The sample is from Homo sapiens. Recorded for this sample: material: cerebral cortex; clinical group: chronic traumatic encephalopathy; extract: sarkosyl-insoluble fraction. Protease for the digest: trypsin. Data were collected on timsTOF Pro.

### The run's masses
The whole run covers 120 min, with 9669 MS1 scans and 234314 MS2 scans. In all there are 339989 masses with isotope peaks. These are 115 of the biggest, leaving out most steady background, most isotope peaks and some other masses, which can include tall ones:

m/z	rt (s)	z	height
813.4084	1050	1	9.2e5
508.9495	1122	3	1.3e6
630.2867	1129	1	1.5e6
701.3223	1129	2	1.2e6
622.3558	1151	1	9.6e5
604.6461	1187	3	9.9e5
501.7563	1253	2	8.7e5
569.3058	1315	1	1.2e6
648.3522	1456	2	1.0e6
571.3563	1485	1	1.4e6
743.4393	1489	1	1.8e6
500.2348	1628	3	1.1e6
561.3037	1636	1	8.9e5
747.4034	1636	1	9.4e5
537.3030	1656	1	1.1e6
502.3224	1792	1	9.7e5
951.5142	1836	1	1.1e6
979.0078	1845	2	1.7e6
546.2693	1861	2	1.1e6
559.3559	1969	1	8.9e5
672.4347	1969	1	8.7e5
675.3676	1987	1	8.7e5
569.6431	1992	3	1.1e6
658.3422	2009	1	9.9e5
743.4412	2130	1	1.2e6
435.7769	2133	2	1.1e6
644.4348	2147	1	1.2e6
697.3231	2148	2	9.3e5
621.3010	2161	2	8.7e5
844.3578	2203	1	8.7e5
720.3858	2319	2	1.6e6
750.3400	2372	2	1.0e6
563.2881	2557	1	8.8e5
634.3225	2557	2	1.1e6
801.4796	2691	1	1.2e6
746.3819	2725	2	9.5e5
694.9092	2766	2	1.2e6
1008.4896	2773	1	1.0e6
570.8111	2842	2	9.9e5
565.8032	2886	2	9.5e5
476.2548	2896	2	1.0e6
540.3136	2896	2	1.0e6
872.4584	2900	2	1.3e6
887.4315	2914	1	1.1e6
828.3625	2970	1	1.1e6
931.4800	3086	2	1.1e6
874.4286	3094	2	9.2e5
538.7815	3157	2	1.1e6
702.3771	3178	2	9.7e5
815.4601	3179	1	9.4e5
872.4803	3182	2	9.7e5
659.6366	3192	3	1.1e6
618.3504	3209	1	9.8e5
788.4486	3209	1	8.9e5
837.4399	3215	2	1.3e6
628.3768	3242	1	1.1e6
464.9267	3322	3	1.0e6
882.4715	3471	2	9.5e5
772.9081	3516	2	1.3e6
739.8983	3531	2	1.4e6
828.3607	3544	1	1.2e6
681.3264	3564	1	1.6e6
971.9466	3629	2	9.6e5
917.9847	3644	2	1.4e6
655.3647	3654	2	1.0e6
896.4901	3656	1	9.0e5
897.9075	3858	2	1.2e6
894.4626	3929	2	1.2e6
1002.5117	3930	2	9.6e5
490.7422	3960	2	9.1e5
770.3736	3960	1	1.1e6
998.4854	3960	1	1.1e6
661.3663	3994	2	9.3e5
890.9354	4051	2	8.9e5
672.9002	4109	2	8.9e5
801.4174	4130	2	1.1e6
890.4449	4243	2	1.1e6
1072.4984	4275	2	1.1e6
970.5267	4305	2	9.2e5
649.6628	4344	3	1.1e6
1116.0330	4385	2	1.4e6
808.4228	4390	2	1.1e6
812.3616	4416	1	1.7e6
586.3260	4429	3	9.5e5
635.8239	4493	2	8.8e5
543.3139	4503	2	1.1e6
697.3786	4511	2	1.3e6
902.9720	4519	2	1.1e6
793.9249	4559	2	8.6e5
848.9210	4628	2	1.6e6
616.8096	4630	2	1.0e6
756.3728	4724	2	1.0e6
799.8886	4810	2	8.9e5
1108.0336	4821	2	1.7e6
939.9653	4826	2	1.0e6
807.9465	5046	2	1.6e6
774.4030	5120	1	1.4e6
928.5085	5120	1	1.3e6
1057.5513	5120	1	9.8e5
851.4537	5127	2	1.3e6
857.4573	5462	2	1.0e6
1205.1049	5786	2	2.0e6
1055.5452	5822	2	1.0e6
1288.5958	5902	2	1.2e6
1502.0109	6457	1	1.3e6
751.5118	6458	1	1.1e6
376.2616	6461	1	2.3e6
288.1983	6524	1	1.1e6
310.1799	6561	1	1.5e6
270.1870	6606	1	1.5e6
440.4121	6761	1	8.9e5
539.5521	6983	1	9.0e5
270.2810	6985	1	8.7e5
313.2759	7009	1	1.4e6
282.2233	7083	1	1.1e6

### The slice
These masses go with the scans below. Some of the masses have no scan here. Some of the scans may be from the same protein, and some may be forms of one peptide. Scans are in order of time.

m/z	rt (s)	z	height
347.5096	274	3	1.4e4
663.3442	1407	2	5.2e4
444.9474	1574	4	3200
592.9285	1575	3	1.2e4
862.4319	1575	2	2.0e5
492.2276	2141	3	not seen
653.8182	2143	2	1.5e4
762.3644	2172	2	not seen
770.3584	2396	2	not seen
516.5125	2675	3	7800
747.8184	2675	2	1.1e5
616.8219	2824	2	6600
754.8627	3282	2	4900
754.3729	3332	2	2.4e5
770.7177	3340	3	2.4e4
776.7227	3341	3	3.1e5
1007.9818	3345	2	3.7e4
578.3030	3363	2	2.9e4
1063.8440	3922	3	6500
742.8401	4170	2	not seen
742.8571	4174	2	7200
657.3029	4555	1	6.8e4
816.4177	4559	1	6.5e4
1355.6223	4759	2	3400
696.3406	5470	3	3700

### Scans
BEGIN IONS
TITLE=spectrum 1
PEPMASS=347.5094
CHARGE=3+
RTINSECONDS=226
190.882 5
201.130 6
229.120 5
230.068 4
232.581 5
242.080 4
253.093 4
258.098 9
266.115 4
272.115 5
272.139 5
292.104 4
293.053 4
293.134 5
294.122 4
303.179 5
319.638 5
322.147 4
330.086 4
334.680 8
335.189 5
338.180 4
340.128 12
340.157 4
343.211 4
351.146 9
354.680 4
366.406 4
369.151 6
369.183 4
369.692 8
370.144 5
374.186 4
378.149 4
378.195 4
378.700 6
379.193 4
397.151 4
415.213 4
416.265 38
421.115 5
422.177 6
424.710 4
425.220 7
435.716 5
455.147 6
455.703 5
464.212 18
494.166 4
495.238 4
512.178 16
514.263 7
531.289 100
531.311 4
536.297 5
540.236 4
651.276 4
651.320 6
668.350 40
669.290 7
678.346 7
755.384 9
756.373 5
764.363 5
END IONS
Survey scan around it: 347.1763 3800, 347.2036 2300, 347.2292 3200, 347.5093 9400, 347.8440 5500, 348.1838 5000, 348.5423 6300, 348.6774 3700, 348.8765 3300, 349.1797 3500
Fragment matches: int. DL (229.12), int. HD (253.09), y2 (303.18), y5(2+) (334.68), int. DSH (340.13), y6(2+) (378.20), int. GDSH (397.15), y3 (416.27), y8-17(2+) (455.70), y4-17 (514.26), y4 (531.29), y5-17 (651.32), y5 (668.35), y6 (755.38)
Interpretation: LGDSHDLQR
Conf.: 99%

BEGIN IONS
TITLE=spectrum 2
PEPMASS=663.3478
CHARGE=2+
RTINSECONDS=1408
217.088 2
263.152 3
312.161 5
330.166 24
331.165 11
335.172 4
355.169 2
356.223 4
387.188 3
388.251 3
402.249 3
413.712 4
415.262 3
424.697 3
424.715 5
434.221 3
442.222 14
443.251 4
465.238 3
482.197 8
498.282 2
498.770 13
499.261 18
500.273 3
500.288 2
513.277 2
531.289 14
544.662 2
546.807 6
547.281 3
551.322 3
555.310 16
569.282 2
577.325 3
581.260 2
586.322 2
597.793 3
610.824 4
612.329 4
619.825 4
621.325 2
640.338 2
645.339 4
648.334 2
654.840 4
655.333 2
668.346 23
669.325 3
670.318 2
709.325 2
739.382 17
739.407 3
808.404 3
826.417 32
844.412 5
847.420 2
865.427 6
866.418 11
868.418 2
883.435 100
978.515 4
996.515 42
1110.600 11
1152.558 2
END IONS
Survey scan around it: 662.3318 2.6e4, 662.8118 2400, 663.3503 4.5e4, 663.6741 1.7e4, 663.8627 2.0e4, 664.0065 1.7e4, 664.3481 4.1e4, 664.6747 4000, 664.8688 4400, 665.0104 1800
Fragment matches: b3-18 (312.16), b3 (330.17), y3 (402.25), y7(2+) (413.71), y8(2+) (442.22), b4 (443.25), y9(2+) (498.77), b5 (500.27), y4-18 (513.28), y4 (531.29), y10(2+) (555.31), b6-18 (569.28), y11-18(2+) (610.82), y11(2+) (619.83), b7-18 (640.34), precursor-17(2+) (654.84), y5 (668.35), y6 (739.38), y7-18 (808.40), y7 (826.42), y8-18 (865.43), y8-17 (866.42), y8 (883.44), y9-18 (978.52), y9 (996.52)
Interpretation: SQ[Deamidated]LLGSAHEVQR
Conf.: 98%

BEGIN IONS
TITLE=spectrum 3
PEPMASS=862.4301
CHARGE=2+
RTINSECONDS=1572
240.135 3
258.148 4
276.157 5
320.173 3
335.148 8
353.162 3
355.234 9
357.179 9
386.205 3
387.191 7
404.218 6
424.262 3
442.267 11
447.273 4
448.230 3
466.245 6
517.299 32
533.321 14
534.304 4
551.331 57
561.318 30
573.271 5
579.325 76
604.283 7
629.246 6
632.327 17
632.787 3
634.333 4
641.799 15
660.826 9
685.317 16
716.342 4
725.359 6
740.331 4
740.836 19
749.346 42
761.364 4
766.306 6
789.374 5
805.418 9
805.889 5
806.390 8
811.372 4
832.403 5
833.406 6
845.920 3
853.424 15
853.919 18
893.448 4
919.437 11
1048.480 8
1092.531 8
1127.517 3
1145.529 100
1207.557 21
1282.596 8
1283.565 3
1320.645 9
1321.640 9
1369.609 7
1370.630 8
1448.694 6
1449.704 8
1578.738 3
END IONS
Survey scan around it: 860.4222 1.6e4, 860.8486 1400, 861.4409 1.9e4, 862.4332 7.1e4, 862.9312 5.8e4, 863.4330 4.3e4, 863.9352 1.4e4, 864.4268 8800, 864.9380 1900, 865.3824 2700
Fragment matches: y2-18 (258.15), y2 (276.16), b3 (355.23), int. DLQ (357.18), y3-18 (386.21), y3-17 (387.19), y3 (404.22), b4-18 (424.26), b4 (442.27), int. IQSH (466.25), y4 (517.30), a5 (551.33), b5-18 (561.32), y10(2+) (573.27), b5 (579.33), b11(2+) (604.28), int. PESAED (629.25), y5 (632.33), y11-18(2+) (632.79), y11(2+) (641.80), b12(2+) (660.83), y12(2+) (685.32), b13-17(2+) (716.34), y13-18(2+) (740.33), y13-17(2+) (740.84), y13(2+) (749.35), y6 (761.36), b14(2+) (789.37), b7 (805.42), y14(2+) (805.89), y14(2+) isotope (806.39), y7 (832.40), precursor-18(2+) (853.42), precursor-17(2+) (853.92), y8 (919.44), y9 (1048.48), b10 (1092.53), y10-18 (1127.52), y10 (1145.53), b11 (1207.56), y11 (1282.60), b12 (1320.65), b12 isotope (1321.64), y12 (1369.61), b13 (1448.69), b13 isotope (1449.70)
Interpretation: LIQSHPESAEDLQEK
Conf.: 99%

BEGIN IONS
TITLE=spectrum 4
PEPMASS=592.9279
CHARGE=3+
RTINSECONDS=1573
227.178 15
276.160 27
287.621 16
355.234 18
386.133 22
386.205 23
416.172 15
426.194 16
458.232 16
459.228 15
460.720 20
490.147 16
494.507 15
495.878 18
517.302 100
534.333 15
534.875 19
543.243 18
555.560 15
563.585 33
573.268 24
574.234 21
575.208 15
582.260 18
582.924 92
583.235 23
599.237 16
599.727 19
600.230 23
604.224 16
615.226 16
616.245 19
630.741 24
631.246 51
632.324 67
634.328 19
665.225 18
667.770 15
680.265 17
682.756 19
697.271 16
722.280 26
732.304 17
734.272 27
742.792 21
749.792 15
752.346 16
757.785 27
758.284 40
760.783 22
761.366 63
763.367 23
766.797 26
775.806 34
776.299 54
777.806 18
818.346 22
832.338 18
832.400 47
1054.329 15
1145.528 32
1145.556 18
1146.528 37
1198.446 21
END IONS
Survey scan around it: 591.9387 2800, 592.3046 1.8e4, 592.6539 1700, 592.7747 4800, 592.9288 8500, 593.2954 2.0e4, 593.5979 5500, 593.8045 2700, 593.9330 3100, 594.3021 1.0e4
Against scan 3, this peptide measures about 52.92 Da heavier. Recurring here: that scan's b3, y2, y4, y5, y6 and y7. Shifted by that mass, divided by the ion's charge: scan 3's b11(2+) to 630.74, y10 to 1198.45, y10(2+) to 599.73, y13(2+) to 775.81, y14(2+) to 832.34.
Fragment matches: b2 (227.18), y2 (276.16), b3 (355.23), y3-18 (386.21), y4 (517.30), y10(2+) (599.73), y10(2+) isotope (600.23), b11(2+) (630.74), y5 (632.32), b13-17(2+) (742.79), y6 (761.37), y13-18(2+) (766.80), y13(2+) (775.81), y14(2+) (832.34), y7 (832.40), y10 (1198.45)
Interpretation: LIQSHPESAEDLQEK and an iron(III) ion in place of three protons (+52.911 Da), position not fixed by the fragments
Conf.: 90%

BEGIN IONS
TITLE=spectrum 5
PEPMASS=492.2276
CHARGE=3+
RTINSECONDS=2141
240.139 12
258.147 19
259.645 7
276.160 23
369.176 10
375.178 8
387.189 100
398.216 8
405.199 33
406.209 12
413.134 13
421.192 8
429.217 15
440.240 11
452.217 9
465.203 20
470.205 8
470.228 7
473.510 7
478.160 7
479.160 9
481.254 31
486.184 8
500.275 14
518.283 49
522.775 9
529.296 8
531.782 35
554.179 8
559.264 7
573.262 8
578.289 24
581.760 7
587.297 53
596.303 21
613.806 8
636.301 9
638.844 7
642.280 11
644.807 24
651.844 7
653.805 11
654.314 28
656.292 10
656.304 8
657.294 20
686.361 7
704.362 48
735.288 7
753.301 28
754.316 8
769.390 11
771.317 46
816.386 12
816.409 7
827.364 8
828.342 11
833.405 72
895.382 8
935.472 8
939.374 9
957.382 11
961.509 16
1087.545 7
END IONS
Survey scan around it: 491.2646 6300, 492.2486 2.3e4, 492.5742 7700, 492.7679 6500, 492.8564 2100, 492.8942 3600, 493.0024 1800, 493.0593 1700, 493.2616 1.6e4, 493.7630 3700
Fragment matches: none made
Interpretation: unidentified

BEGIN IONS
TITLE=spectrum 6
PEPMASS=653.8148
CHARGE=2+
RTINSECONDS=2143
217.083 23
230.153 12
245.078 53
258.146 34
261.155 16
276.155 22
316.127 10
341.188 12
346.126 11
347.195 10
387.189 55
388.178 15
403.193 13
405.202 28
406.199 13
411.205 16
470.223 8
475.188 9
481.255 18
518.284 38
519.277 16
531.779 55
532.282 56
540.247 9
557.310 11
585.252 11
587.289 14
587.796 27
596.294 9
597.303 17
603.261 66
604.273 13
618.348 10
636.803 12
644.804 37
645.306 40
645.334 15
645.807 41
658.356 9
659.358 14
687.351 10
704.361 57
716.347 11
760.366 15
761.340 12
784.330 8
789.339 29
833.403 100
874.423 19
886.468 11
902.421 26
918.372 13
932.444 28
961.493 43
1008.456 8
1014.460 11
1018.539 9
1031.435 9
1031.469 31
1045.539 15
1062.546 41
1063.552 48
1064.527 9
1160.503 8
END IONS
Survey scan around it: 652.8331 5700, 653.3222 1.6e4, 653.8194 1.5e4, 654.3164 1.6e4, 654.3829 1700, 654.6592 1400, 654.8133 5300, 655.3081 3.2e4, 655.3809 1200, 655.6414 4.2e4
Fragment matches: a2 (217.08), b2 (245.08), y2-18 (258.15), y2 (276.16), int. EW (316.13), b3 (346.13), y3-18 (387.19), y3-17 (388.18), y3 (405.20), y7(2+) (481.26), y4 (518.28), y8(2+) (531.78), y8(2+) isotope (532.28), int. KEWI (557.31), b5-18 (585.25), y9-18(2+) (587.29), y9-17(2+) (587.80), y9(2+) (596.29), b5 (603.26), precursor-18(2+) (644.80), precursor-17(2+) (645.31), precursor-17(2+) isotope (645.81), y5 (704.36), b6 (789.34), y6 (833.40), b7 (902.42), y7 (961.49), b8-17 (1014.46), b8 (1031.47), y8-17 (1045.54), y8 (1062.55), y8 isotope (1063.55), b9 (1160.50)
Interpretation: DETKEWIEEK
Conf.: 99%

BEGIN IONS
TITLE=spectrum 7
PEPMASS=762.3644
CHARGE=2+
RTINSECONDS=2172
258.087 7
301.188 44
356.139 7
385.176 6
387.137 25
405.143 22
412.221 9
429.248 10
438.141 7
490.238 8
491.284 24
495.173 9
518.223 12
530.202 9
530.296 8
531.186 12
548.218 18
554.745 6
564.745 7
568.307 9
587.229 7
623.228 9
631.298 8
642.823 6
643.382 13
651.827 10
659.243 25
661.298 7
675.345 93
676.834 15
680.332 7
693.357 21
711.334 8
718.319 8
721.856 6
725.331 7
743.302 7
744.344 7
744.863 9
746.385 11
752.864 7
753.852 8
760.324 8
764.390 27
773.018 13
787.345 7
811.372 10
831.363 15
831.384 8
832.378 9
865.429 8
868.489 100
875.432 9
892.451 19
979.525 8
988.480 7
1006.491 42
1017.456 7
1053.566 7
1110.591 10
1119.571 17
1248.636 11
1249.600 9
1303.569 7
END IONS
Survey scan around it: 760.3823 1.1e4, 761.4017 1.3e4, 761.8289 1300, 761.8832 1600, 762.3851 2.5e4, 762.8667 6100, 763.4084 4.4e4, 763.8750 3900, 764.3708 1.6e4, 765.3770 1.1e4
Fragment matches: b2-18 (258.09), b3-18 (387.14), b3 (405.14), y5 (491.28), b4 (518.22), y12(2+) (675.35), y6 (693.36), b6-17 (743.30), y7-18 (746.39), precursor-17(2+) (753.85), b6 (760.32), y7 (764.39), b7 (831.36), y8-17 (875.43), y8 (892.45), y9-18 (988.48), y9 (1006.49), y10 (1119.57), y11 (1248.64), b11-17 (1303.57)
Interpretation: C[Propionamide]TELNQAW[Oxidation]SSLGK
Conf.: 75%

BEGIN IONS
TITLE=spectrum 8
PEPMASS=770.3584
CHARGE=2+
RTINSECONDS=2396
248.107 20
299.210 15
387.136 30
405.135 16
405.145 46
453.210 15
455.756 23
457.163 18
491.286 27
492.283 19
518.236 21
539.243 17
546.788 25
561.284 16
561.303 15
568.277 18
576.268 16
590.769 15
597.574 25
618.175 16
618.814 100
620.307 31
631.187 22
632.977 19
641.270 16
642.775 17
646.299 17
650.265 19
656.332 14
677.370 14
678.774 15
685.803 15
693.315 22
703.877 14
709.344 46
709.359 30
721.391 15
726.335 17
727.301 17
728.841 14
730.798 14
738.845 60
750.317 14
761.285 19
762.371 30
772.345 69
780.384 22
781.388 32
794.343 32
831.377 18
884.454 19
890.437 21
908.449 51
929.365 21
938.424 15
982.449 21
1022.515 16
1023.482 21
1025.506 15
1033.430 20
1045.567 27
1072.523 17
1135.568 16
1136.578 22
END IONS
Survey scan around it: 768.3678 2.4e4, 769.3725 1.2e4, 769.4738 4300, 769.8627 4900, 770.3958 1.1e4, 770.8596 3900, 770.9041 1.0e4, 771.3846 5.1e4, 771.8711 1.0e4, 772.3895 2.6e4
Fragment matches: a2 (248.11), y3-18 (299.21), b3-18 (387.14), b3 (405.15), y5 (491.29), b4 (518.24), y6 (709.36), y7-18 (762.37), y7 (780.38), b7 (831.38), y8-18 (890.44), y8 (908.45), y9 (1022.52), y10 (1135.57), y10 isotope (1136.58)
Interpretation: C[Propionamide]TELNQAW[Dioxidation]SSLGK
Conf.: 90%

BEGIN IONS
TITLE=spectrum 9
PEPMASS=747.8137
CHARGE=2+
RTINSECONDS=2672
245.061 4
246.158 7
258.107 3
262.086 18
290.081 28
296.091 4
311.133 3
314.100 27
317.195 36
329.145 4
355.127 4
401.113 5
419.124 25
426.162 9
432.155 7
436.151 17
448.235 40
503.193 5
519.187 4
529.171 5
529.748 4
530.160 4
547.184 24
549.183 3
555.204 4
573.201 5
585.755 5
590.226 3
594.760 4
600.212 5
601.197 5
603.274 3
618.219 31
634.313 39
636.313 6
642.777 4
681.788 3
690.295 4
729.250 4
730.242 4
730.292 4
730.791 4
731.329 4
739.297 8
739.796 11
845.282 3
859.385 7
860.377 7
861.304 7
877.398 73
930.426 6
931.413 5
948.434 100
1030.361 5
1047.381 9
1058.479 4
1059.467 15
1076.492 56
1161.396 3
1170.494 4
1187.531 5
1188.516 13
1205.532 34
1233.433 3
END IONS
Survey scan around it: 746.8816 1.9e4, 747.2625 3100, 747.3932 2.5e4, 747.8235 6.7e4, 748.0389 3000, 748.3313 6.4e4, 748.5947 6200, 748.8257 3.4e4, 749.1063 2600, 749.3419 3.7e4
Fragment matches: y2 (246.16), int. EQ (258.11), a2 (262.09), b2 (290.08), int. EQA-18 (311.13), y3 (317.20), int. EQA (329.15), b3-18 (401.11), b3 (419.12), int. C[Propionamide]EQ (432.16), y4 (448.24), int. C[Propionamide]EQA (503.19), a4 (519.19), b4-18 (529.17), y9-18(2+) (529.75), b4-17 (530.16), b4 (547.18), a5 (590.23), y10-17(2+) (594.76), b5-18 (600.21), b5-17 (601.20), y10(2+) (603.27), b5 (618.22), y5 (634.31), y11-17(2+) (681.79), y11(2+) (690.30), b6-18 (729.25), b6-17 (730.24), y6-17 (731.33), precursor-17(2+) (739.30), precursor-17(2+) isotope (739.80), y7-18 (859.39), y7-17 (860.38), b7 (861.30), y7 (877.40), y8-18 (930.43), y8-17 (931.41), y8 (948.43), b8-17 (1030.36), b8 (1047.38), y9-18 (1058.48), y9-17 (1059.47), y9 (1076.49), b9-17 (1161.40), y10-18 (1187.53), y10-17 (1188.52), y10 (1205.53)
Interpretation: DC[Propionamide]EQAENWMAAR
Conf.: 99%

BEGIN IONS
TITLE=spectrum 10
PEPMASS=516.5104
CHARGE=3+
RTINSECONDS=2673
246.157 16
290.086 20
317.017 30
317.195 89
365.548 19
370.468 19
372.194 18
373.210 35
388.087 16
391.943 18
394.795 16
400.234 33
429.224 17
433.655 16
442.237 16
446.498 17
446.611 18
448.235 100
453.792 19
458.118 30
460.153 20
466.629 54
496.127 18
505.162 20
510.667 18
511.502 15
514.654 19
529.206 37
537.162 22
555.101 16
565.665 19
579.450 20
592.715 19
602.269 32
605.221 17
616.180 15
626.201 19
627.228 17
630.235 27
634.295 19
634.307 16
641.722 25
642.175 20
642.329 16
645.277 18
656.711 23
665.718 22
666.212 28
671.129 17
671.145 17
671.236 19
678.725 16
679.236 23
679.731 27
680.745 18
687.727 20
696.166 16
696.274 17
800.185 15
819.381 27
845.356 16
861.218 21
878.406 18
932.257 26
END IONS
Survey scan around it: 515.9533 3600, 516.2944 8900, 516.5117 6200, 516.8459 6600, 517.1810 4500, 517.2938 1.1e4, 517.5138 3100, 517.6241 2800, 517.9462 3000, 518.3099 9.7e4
Compared with scan 9, the neutral mass is about 52.90 Da heavier. Shared peaks include that scan's b2, y2, y3, y4 and y5. Shifted by that mass: scan 9's b5 to 671.13.
Fragment matches: y2 (246.16), b2 (290.09), y3 (317.20), y4 (448.24), y5 (634.31), b5 (671.13), b6 (800.19)
Interpretation: DC[Propionamide]EQAENWMAAR + an iron(III) ion in place of three protons (+52.911 Da) (site open)
Conf.: 90%

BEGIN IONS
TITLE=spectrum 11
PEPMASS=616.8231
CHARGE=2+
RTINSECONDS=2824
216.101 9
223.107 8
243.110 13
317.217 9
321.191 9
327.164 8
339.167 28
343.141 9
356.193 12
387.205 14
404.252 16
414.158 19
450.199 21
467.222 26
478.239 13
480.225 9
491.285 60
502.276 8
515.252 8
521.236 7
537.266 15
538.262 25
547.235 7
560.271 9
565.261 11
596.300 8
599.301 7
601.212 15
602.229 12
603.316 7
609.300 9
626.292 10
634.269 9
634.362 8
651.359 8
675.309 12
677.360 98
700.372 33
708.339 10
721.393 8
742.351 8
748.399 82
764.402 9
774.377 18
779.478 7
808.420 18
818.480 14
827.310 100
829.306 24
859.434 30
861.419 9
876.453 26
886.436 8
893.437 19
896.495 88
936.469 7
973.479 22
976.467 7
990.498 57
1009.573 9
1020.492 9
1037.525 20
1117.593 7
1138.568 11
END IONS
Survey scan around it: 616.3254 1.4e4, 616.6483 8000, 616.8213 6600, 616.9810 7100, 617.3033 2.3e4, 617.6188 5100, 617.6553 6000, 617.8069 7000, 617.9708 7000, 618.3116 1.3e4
Fragment matches: y3 (317.22), b3-18 (339.17), int. LNQ (356.19), y4 (404.25), b4-18 (467.22), y5 (491.29), b5-18 (538.26), y6 (677.36), b6 (742.35), y7 (748.40), y8-17 (859.43), y8 (876.45), y9-17 (973.48), y9 (990.50)
Interpretation: ELNQAWSSLGK
Conf.: 99%

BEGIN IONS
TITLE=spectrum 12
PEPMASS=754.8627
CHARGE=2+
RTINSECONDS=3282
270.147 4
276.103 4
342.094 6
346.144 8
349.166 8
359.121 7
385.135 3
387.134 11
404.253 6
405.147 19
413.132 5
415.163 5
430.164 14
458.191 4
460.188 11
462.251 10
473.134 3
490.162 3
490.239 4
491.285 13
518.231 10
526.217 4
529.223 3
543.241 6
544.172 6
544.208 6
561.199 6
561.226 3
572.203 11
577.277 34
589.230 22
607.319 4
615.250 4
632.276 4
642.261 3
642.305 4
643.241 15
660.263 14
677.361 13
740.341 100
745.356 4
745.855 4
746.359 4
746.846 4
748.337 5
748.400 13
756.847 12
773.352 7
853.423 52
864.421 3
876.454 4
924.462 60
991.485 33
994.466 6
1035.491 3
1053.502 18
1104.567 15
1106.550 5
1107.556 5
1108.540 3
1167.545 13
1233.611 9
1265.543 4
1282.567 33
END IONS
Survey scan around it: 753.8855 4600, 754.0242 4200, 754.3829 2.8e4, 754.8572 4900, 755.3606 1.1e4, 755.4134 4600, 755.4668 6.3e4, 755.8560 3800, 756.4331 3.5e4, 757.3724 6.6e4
Against scan 8, the neutral mass is about 30.99 Da lighter. The peaks in common include scan 8's b3, b4 and y5. Moved by the same mass: that scan's y10 to 1104.57.
Fragment matches: b2 (276.10), b3-18 (387.13), y4 (404.25), b3 (405.15), y5 (491.29), b4 (518.23), b5-18 (615.25), y6 (677.36), precursor-18(2+) (745.86), precursor-18(2+) isotope (746.36), y7 (748.40), y8 (876.45), y9 (991.49), y10 (1104.57), y11 (1233.61)
Interpretation: C[Propionamide]TELN[Deamidated]QAWSSLGK
Conf.: 60%
Competing matches: C[Propionamide]TELNQ[Deamidated]AWSSLGK (35%)
Positional isomers that this scan does not fully resolve.

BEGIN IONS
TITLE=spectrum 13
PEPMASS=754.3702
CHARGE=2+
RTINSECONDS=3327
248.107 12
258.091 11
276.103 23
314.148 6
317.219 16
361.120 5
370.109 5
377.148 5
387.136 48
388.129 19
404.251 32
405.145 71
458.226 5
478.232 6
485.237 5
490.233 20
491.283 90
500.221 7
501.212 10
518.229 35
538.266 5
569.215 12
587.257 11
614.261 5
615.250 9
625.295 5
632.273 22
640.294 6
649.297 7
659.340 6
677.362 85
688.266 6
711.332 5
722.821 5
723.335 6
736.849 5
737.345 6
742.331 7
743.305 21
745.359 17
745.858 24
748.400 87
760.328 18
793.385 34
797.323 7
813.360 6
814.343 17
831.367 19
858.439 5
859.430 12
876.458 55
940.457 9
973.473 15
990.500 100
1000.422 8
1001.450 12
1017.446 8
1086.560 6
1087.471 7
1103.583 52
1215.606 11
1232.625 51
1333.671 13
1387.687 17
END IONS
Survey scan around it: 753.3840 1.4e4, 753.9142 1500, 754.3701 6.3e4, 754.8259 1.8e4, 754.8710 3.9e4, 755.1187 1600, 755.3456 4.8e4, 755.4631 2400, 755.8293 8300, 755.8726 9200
Against scan 8, this peptide measures about 31.98 Da lighter. The peaks in common include scan 8's b3, b4, b7 and y5. Moved by the same mass: that scan's y7 to 748.40, y8 to 876.46, y10 to 1103.58.
Fragment matches: a2 (248.11), b2-18 (258.09), b2 (276.10), int. NQA (314.15), y3 (317.22), a3 (377.15), b3-18 (387.14), y4 (404.25), b3 (405.15), int. TELN (458.23), int. ELNQ (485.24), a4 (490.23), y5 (491.28), b4-18 (500.22), b4 (518.23), b5-18 (614.26), b5-17 (615.25), b5 (632.27), y6 (677.36), b6-17 (743.31), precursor-18(2+) (745.36), precursor-17(2+) (745.86), y7 (748.40), b6 (760.33), b7-18 (813.36), b7-17 (814.34), b7 (831.37), y8-18 (858.44), y8-17 (859.43), y8 (876.46), y9-17 (973.47), y9 (990.50), b8-17 (1000.42), b8 (1017.45), y10-17 (1086.56), y10 (1103.58), y11-17 (1215.61), y11 (1232.63), y12 (1333.67)
Interpretation: C[Propionamide]TELNQAWSSLGK
Conf.: 99%

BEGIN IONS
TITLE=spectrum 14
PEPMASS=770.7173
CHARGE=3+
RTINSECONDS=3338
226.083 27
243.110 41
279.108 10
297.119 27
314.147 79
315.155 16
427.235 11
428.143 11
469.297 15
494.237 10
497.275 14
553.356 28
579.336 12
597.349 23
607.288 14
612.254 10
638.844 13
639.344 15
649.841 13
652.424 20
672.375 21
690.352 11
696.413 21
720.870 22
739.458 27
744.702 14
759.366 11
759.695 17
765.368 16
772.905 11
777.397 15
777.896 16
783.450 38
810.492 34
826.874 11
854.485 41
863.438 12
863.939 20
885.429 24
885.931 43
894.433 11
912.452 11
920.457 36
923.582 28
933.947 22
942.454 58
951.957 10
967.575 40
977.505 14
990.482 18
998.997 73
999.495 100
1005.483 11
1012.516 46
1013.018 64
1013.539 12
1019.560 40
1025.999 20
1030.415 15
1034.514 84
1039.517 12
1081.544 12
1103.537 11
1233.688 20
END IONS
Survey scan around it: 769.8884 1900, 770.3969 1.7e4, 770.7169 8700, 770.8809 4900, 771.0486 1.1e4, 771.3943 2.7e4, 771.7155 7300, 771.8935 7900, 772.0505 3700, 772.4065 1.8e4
Fragment matches: none made
Interpretation: none found

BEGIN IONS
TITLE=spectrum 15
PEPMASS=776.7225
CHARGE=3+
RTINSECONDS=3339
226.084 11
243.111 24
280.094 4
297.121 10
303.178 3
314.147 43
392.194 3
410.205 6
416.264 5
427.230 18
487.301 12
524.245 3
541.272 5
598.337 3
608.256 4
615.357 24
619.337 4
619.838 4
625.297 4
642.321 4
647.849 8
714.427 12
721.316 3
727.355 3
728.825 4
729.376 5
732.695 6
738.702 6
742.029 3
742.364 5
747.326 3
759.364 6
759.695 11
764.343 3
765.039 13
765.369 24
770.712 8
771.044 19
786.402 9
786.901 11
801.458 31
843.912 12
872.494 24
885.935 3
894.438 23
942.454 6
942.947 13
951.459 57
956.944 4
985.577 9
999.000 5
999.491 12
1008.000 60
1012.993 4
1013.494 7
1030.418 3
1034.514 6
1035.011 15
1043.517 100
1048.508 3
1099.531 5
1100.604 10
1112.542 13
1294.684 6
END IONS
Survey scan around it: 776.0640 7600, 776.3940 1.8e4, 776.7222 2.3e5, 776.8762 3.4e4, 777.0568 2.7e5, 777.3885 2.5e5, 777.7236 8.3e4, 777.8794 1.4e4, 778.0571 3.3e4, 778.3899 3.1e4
Fragment matches: b2-17 (226.08), b2 (243.11), b3-17 (297.12), y2 (303.18), b3 (314.15), b4-17 (410.21), y3 (416.26), b4 (427.23), y4 (487.30), b5-17 (524.25), b5 (541.27), y5-17 (598.34), y5 (615.36), y11(2+) (619.34), y11(2+) isotope (619.84), b6-17 (625.30), b6 (642.32), y12(2+) (647.85), y6 (714.43), b13(2+) (728.83), y13(2+) (729.38), y20(3+) (738.70), b14(2+) (764.34), precursor-18(3+) (770.71), precursor-17(3+) (771.04), y14(2+) (786.40), y14(2+) isotope (786.90), y7 (801.46), y15(2+) (843.91), y8 (872.49), y16-17(2+) (885.94), y16(2+) (894.44), y17-18(2+) (942.45), y17-17(2+) (942.95), y17(2+) (951.46), b18(2+) (956.94), y9 (985.58), y18-18(2+) (999.00), y18-17(2+) (999.49), y18(2+) (1008.00), b19(2+) (1013.49), y19-18(2+) (1034.51), y19-17(2+) (1035.01), y19(2+) (1043.52), y10 (1100.60), y12 (1294.68)
Interpretation: NQALNTDNYGHDLASVQALQR
Conf.: 99%

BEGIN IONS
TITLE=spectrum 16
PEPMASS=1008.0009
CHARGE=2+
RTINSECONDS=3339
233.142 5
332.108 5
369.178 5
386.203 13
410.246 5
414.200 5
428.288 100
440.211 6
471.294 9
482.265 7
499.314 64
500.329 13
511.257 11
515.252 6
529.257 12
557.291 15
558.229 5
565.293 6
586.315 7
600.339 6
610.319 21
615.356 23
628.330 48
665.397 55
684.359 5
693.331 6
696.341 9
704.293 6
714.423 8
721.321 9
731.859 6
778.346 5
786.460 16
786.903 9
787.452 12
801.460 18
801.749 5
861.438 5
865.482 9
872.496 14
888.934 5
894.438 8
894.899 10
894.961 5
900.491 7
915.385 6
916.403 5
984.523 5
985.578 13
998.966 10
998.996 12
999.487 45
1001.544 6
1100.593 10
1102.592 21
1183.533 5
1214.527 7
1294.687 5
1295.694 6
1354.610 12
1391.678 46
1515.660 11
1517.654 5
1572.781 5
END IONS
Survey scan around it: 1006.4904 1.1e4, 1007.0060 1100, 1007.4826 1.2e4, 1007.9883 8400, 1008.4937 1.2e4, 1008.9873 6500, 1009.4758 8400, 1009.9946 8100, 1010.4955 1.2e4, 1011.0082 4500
Relative to scan 15, this peptide measures about 313.16 Da lighter. Recurring here: scan 15's y5, y6, y7, y8, y9, y10, y12 and y16(2+).
Fragment matches: int. ASVQ (386.20), y11-18(2+) (610.32), y5 (615.36), b6-17 (704.29), y6 (714.42), b6 (721.32), b7 (778.35), y7 (801.46), y8 (872.50), y16(2+) (894.44), b8 (915.39), y9 (985.58), precursor-18(2+) (999.00), precursor-17(2+) (999.49), y10 (1100.59), b11 (1214.53), y12 (1294.69), y12 isotope (1295.69)
Interpretation: LNTDNYGHDLASVQALQR
Conf.: 99%

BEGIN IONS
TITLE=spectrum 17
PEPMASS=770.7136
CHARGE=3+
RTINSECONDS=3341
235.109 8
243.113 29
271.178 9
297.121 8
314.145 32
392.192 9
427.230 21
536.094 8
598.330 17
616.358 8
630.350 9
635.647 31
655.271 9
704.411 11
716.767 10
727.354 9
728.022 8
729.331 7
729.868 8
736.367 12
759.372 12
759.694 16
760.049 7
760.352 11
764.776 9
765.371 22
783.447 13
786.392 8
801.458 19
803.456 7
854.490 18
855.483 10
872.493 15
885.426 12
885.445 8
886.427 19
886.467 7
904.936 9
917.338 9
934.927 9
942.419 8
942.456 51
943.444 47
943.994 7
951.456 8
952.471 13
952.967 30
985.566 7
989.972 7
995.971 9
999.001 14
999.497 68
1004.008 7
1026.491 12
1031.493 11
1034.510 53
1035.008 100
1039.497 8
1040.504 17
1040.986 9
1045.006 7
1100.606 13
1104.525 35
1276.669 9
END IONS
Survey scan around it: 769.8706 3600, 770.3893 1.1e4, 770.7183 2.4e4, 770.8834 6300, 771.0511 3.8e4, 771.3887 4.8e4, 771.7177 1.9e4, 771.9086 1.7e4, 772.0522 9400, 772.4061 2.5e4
Fragment matches: b2 (243.11), b3-17 (297.12), b3 (314.15), b4 (427.23), y5-17 (598.33), y7-18 (783.45), y14(2+) (786.39), y7 (801.46), y8-18 (854.49), y8-17 (855.48), y8 (872.49), y16(2+) (885.43), y17(2+) (942.46), y9 (985.57), y18-18(2+) (989.97), b19-17(2+) (995.97), y18(2+) (999.00), y19(2+) (1034.51), y19(2+) isotope (1035.01), y10 (1100.61), y12-18 (1276.67)
Interpretation: NQALNT[Dehydrated]DNYGHDLASVQALQR
Conf.: 25%
Competing matches: NQALNTD[Dehydrated]NYGHDLASVQALQR (15%)
Positional isomers that this scan does not fully resolve.

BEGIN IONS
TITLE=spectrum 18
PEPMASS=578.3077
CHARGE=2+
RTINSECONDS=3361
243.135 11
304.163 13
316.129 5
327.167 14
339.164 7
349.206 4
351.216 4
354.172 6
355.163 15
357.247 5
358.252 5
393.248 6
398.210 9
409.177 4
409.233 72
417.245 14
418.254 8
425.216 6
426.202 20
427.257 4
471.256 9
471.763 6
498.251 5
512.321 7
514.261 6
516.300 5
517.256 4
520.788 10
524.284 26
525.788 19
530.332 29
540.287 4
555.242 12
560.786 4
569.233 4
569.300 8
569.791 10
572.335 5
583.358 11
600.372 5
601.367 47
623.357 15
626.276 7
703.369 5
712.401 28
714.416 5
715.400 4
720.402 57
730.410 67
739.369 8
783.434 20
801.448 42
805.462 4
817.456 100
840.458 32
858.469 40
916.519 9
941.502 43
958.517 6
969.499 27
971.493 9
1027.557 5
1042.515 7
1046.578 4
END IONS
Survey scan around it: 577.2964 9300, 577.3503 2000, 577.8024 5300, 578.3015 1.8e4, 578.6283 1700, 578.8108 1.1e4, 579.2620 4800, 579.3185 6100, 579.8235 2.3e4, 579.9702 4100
Fragment matches: int. LE (243.14), y2 (304.16), a4 (327.17), b4 (355.16), y3 (417.25), b5 (426.20), int. EALL (427.26), y9(2+) (471.26), y4-18 (512.32), y10(2+) (520.79), y4 (530.33), b6 (555.24), precursor-18(2+) (569.30), precursor-17(2+) (569.79), y5-18 (583.36), y5 (601.37), b7 (626.28), y6-18 (712.40), y6 (730.41), b8 (739.37), y7-18 (783.43), y7 (801.45), y8-18 (840.46), y8 (858.47), y9 (941.50)
Interpretation: DVT[Dehydrated]GAEALLER
Conf.: 90%

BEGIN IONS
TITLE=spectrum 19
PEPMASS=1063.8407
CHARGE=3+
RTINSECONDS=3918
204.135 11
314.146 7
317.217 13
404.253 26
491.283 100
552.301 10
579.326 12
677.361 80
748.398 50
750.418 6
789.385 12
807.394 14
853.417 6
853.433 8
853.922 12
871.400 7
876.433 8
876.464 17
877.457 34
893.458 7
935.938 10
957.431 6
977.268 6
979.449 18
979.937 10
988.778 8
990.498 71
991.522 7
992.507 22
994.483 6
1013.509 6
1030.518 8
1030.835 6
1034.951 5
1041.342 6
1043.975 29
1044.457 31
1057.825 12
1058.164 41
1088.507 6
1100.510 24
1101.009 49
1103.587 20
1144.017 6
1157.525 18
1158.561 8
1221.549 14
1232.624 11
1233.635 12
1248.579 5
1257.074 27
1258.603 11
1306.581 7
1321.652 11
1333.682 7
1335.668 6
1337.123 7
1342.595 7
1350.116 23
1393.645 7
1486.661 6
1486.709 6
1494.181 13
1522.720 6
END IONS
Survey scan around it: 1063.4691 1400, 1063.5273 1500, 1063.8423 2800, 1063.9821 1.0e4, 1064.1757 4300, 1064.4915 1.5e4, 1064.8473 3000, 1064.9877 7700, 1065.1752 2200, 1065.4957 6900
Compared with scan 3, the neutral mass is about 1465.65 Da heavier. Recurring here: scan 3's b5 and b14(2+). Shifted by that mass, divided by the ion's charge: that scan's b12(2+) to 1393.65 (b24(2+) here).
Fragment matches: y2 (204.14), int. NQA (314.15), y3 (317.22), y4 (404.25), y5 (491.28), y10(2+) (552.30), b5 (579.33), y6 (677.36), y7 (748.40), b14(2+) (789.39), b15(2+) (853.42), y15(2+) (871.40), y8 (876.46), b17(2+) (979.45), y9 (990.50), b18-18(2+) (1034.95), b18(2+) (1043.98), precursor-18(3+) (1057.83), precursor-17(3+) (1058.16), b19(2+) (1100.51), b19(2+) isotope (1101.01), y10 (1103.59), b20(2+) (1157.53), b21(2+) (1221.55), y11 (1232.62), y11 isotope (1233.64), b22-17(2+) (1248.58), b22(2+) (1257.07), y12 (1333.68), b23(2+) (1350.12), b24(2+) (1393.65)
Interpretation: LIQSHPESAEDLQEKC[Trioxidation]TELNQAWSSLGK
Conf.: 85%

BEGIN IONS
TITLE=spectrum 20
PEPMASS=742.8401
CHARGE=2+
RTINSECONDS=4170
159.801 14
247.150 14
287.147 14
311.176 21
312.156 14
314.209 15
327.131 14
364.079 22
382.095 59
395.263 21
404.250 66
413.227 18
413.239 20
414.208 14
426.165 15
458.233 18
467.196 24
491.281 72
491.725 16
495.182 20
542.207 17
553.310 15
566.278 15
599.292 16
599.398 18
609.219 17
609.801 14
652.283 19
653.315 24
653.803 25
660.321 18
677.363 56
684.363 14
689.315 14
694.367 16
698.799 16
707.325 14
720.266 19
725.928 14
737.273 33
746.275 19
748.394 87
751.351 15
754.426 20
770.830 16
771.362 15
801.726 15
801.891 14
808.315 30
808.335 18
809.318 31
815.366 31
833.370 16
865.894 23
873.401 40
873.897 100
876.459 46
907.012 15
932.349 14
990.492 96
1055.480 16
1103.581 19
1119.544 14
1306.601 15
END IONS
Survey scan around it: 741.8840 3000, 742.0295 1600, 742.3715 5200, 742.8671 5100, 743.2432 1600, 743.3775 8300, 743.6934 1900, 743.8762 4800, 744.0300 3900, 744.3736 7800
Relative to scan 13, the neutral mass is about 23.06 Da lighter. Shared peaks include scan 13's y4, y5, y6, y7, y8, y9 and y10. Shifted by that mass: scan 13's b3 to 382.10, b5 to 609.22, b6 to 737.27, b7 to 808.32.
Fragment matches: b3-18 (364.08), b3 (382.10), y4 (404.25), y5 (491.28), b4 (495.18), b5 (609.22), y6 (677.36), b6 (737.27), y7 (748.39), b7 (808.32), b7 isotope (809.32), y8 (876.46), y9 (990.49), y10 (1103.58)
Interpretation: C[Trioxidation]TELNQAWSSLGK
Conf.: 85%

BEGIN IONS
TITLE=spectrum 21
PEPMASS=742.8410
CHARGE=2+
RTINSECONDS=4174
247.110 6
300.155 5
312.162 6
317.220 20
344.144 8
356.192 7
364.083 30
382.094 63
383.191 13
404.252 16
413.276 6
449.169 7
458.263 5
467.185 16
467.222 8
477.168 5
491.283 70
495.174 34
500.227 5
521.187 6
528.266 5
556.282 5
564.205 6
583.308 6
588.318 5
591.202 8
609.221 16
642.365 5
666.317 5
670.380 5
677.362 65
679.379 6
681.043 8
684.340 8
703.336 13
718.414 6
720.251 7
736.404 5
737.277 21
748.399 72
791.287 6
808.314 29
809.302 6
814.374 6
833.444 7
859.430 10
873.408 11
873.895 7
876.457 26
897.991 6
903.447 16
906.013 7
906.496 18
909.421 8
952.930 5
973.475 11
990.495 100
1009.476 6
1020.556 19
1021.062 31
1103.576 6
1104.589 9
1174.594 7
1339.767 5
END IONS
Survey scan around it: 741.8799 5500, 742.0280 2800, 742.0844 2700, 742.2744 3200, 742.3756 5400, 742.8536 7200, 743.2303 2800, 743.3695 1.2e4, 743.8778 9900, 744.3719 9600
The same precursor as scan 20 and at about the same time. The peaks in common include that scan's b7, y4, y5, y6, y7, y8, y9 and y10.
Fragment matches: y3 (317.22), int. LNQ (356.19), b3-18 (364.08), b3 (382.09), y4 (404.25), a4 (467.19), b4-18 (477.17), y5 (491.28), b4 (495.17), int. NQAW (500.23), b5-18 (591.20), b5 (609.22), y6 (677.36), b6-17 (720.25), b6 (737.28), y7 (748.40), b7-17 (791.29), b7 (808.31), y8-17 (859.43), y8 (876.46), y9-17 (973.48), y9 (990.50), y10 (1103.58)
Interpretation: C[Trioxidation]TELNQAWSSLGK
Conf.: 85%

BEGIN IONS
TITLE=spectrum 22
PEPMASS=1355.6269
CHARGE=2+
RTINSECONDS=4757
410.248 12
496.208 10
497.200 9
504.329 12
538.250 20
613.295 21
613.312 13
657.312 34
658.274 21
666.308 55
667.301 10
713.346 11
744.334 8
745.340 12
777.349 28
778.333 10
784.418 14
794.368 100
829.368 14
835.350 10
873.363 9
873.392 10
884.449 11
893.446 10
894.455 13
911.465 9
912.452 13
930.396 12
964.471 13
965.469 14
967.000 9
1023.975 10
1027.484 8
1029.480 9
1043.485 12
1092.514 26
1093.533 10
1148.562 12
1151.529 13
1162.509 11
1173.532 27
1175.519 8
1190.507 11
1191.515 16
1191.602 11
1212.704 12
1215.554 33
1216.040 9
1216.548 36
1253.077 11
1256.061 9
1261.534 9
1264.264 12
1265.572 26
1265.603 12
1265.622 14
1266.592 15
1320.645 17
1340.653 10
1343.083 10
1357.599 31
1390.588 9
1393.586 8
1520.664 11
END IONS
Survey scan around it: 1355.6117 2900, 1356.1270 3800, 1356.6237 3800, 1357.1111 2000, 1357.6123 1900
Fragment matches: y4 (538.25), b6 (657.31), y5 (666.31), b7 (744.33), y6-17 (777.35), y6 (794.37), b8 (873.39), y7 (893.45), b9 (930.40), y8 (964.47), y8 isotope (965.47), b10 (1043.49), y9 (1092.51), b11 (1190.51), y10 (1191.60), y11 (1320.65), b13 (1390.59)
Interpretation: VAEDLESEGLM[Oxidation]AEEVQAVQQQEVY
Conf.: 99%

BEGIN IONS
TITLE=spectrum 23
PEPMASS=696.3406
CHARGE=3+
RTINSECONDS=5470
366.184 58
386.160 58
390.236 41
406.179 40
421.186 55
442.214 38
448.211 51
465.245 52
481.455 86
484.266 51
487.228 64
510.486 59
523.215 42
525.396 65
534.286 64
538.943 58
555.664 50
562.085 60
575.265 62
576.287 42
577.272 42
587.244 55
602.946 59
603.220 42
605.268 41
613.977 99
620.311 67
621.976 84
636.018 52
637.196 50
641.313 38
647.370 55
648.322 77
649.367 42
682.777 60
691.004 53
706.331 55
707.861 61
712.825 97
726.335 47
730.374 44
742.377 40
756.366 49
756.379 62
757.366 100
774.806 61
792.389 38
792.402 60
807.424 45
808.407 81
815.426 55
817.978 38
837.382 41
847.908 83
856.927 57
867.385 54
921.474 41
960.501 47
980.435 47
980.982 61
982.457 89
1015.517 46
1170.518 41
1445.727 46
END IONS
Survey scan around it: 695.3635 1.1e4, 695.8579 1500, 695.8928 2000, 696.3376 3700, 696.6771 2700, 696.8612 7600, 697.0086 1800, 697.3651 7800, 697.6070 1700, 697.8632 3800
Fragment matches: y4 (421.19), b5-18 (487.23), y5 (534.29), b6 (576.29), y6 (647.37), b7-17 (706.33), y13(2+) (756.38), y9 (960.50), b9 (980.44)
Interpretation: AGTFQAFEQFGQQLLAHGH
Conf.: 65%

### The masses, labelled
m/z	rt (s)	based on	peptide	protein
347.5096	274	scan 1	LGDSHDLQR	SPTAN1
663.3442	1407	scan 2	SQ[Deamidated]LLGSAHEVQR	SPTAN1
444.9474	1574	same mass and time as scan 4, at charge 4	LIQSHPESAEDLQEK + an iron(III) ion in place of three protons (+52.911 Da) (site open)	SPTAN1
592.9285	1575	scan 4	LIQSHPESAEDLQEK plus an iron(III) ion in place of three protons (+52.911 Da), site not determined	SPTAN1
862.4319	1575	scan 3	LIQSHPESAEDLQEK	SPTAN1
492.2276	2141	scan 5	unknown	-
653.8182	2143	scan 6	DETKEWIEEK	SPTAN1
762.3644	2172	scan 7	C[Propionamide]TELNQAW[Oxidation]SSLGK (uncertain)	SPTAN1, if the peptide is right
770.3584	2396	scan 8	C[Propionamide]TELNQAW[Dioxidation]SSLGK	SPTAN1
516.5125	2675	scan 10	DC[Propionamide]EQAENWMAAR + an iron(III) ion in place of three protons (+52.911 Da) (site open)	SPTAN1
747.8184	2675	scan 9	DC[Propionamide]EQAENWMAAR	SPTAN1
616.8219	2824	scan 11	ELNQAWSSLGK	SPTAN1
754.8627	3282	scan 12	C[Propionamide]TELN[Deamidated]QAWSSLGK (site uncertain)	SPTAN1
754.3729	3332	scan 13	C[Propionamide]TELNQAWSSLGK	SPTAN1
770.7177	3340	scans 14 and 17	NQALNT[Dehydrated]DNYGHDLASVQALQR (only a guess)	SPTAN1, if the peptide is right
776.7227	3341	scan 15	NQALNTDNYGHDLASVQALQR	SPTAN1
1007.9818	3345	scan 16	LNTDNYGHDLASVQALQR	SPTAN1
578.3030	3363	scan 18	DVT[Dehydrated]GAEALLER	SPTAN1
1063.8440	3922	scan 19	LIQSHPESAEDLQEKC[Trioxidation]TELNQAWSSLGK	SPTAN1
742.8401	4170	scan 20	C[Trioxidation]TELNQAWSSLGK	SPTAN1
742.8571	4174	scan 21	C[Trioxidation]TELNQAWSSLGK	SPTAN1
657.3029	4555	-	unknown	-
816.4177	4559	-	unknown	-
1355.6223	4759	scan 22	VAEDLESEGLM[Oxidation]AEEVQAVQQQEVY	SPTAN1
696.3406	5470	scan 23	AGTFQAFEQFGQQLLAHGH (uncertain)	SPTAN1, if the peptide is right

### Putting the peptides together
- Scans 1, 2, 3, 4, 6, 8, 9, 10, 11, 12, 13, 15, 16, 18, 19, 20, 21 and 22: 12 peptides of Spectrin alpha chain, non-erythrocytic 1 (SPTAN1, Q13813). These scans cover residues 1153-1176, 1226-1237, 1243-1273, 1299-1326, 1335-1343, 1370-1380 and 1453-1464 of its 2472 residues. Scans 7, 17 and 23 may belong here too.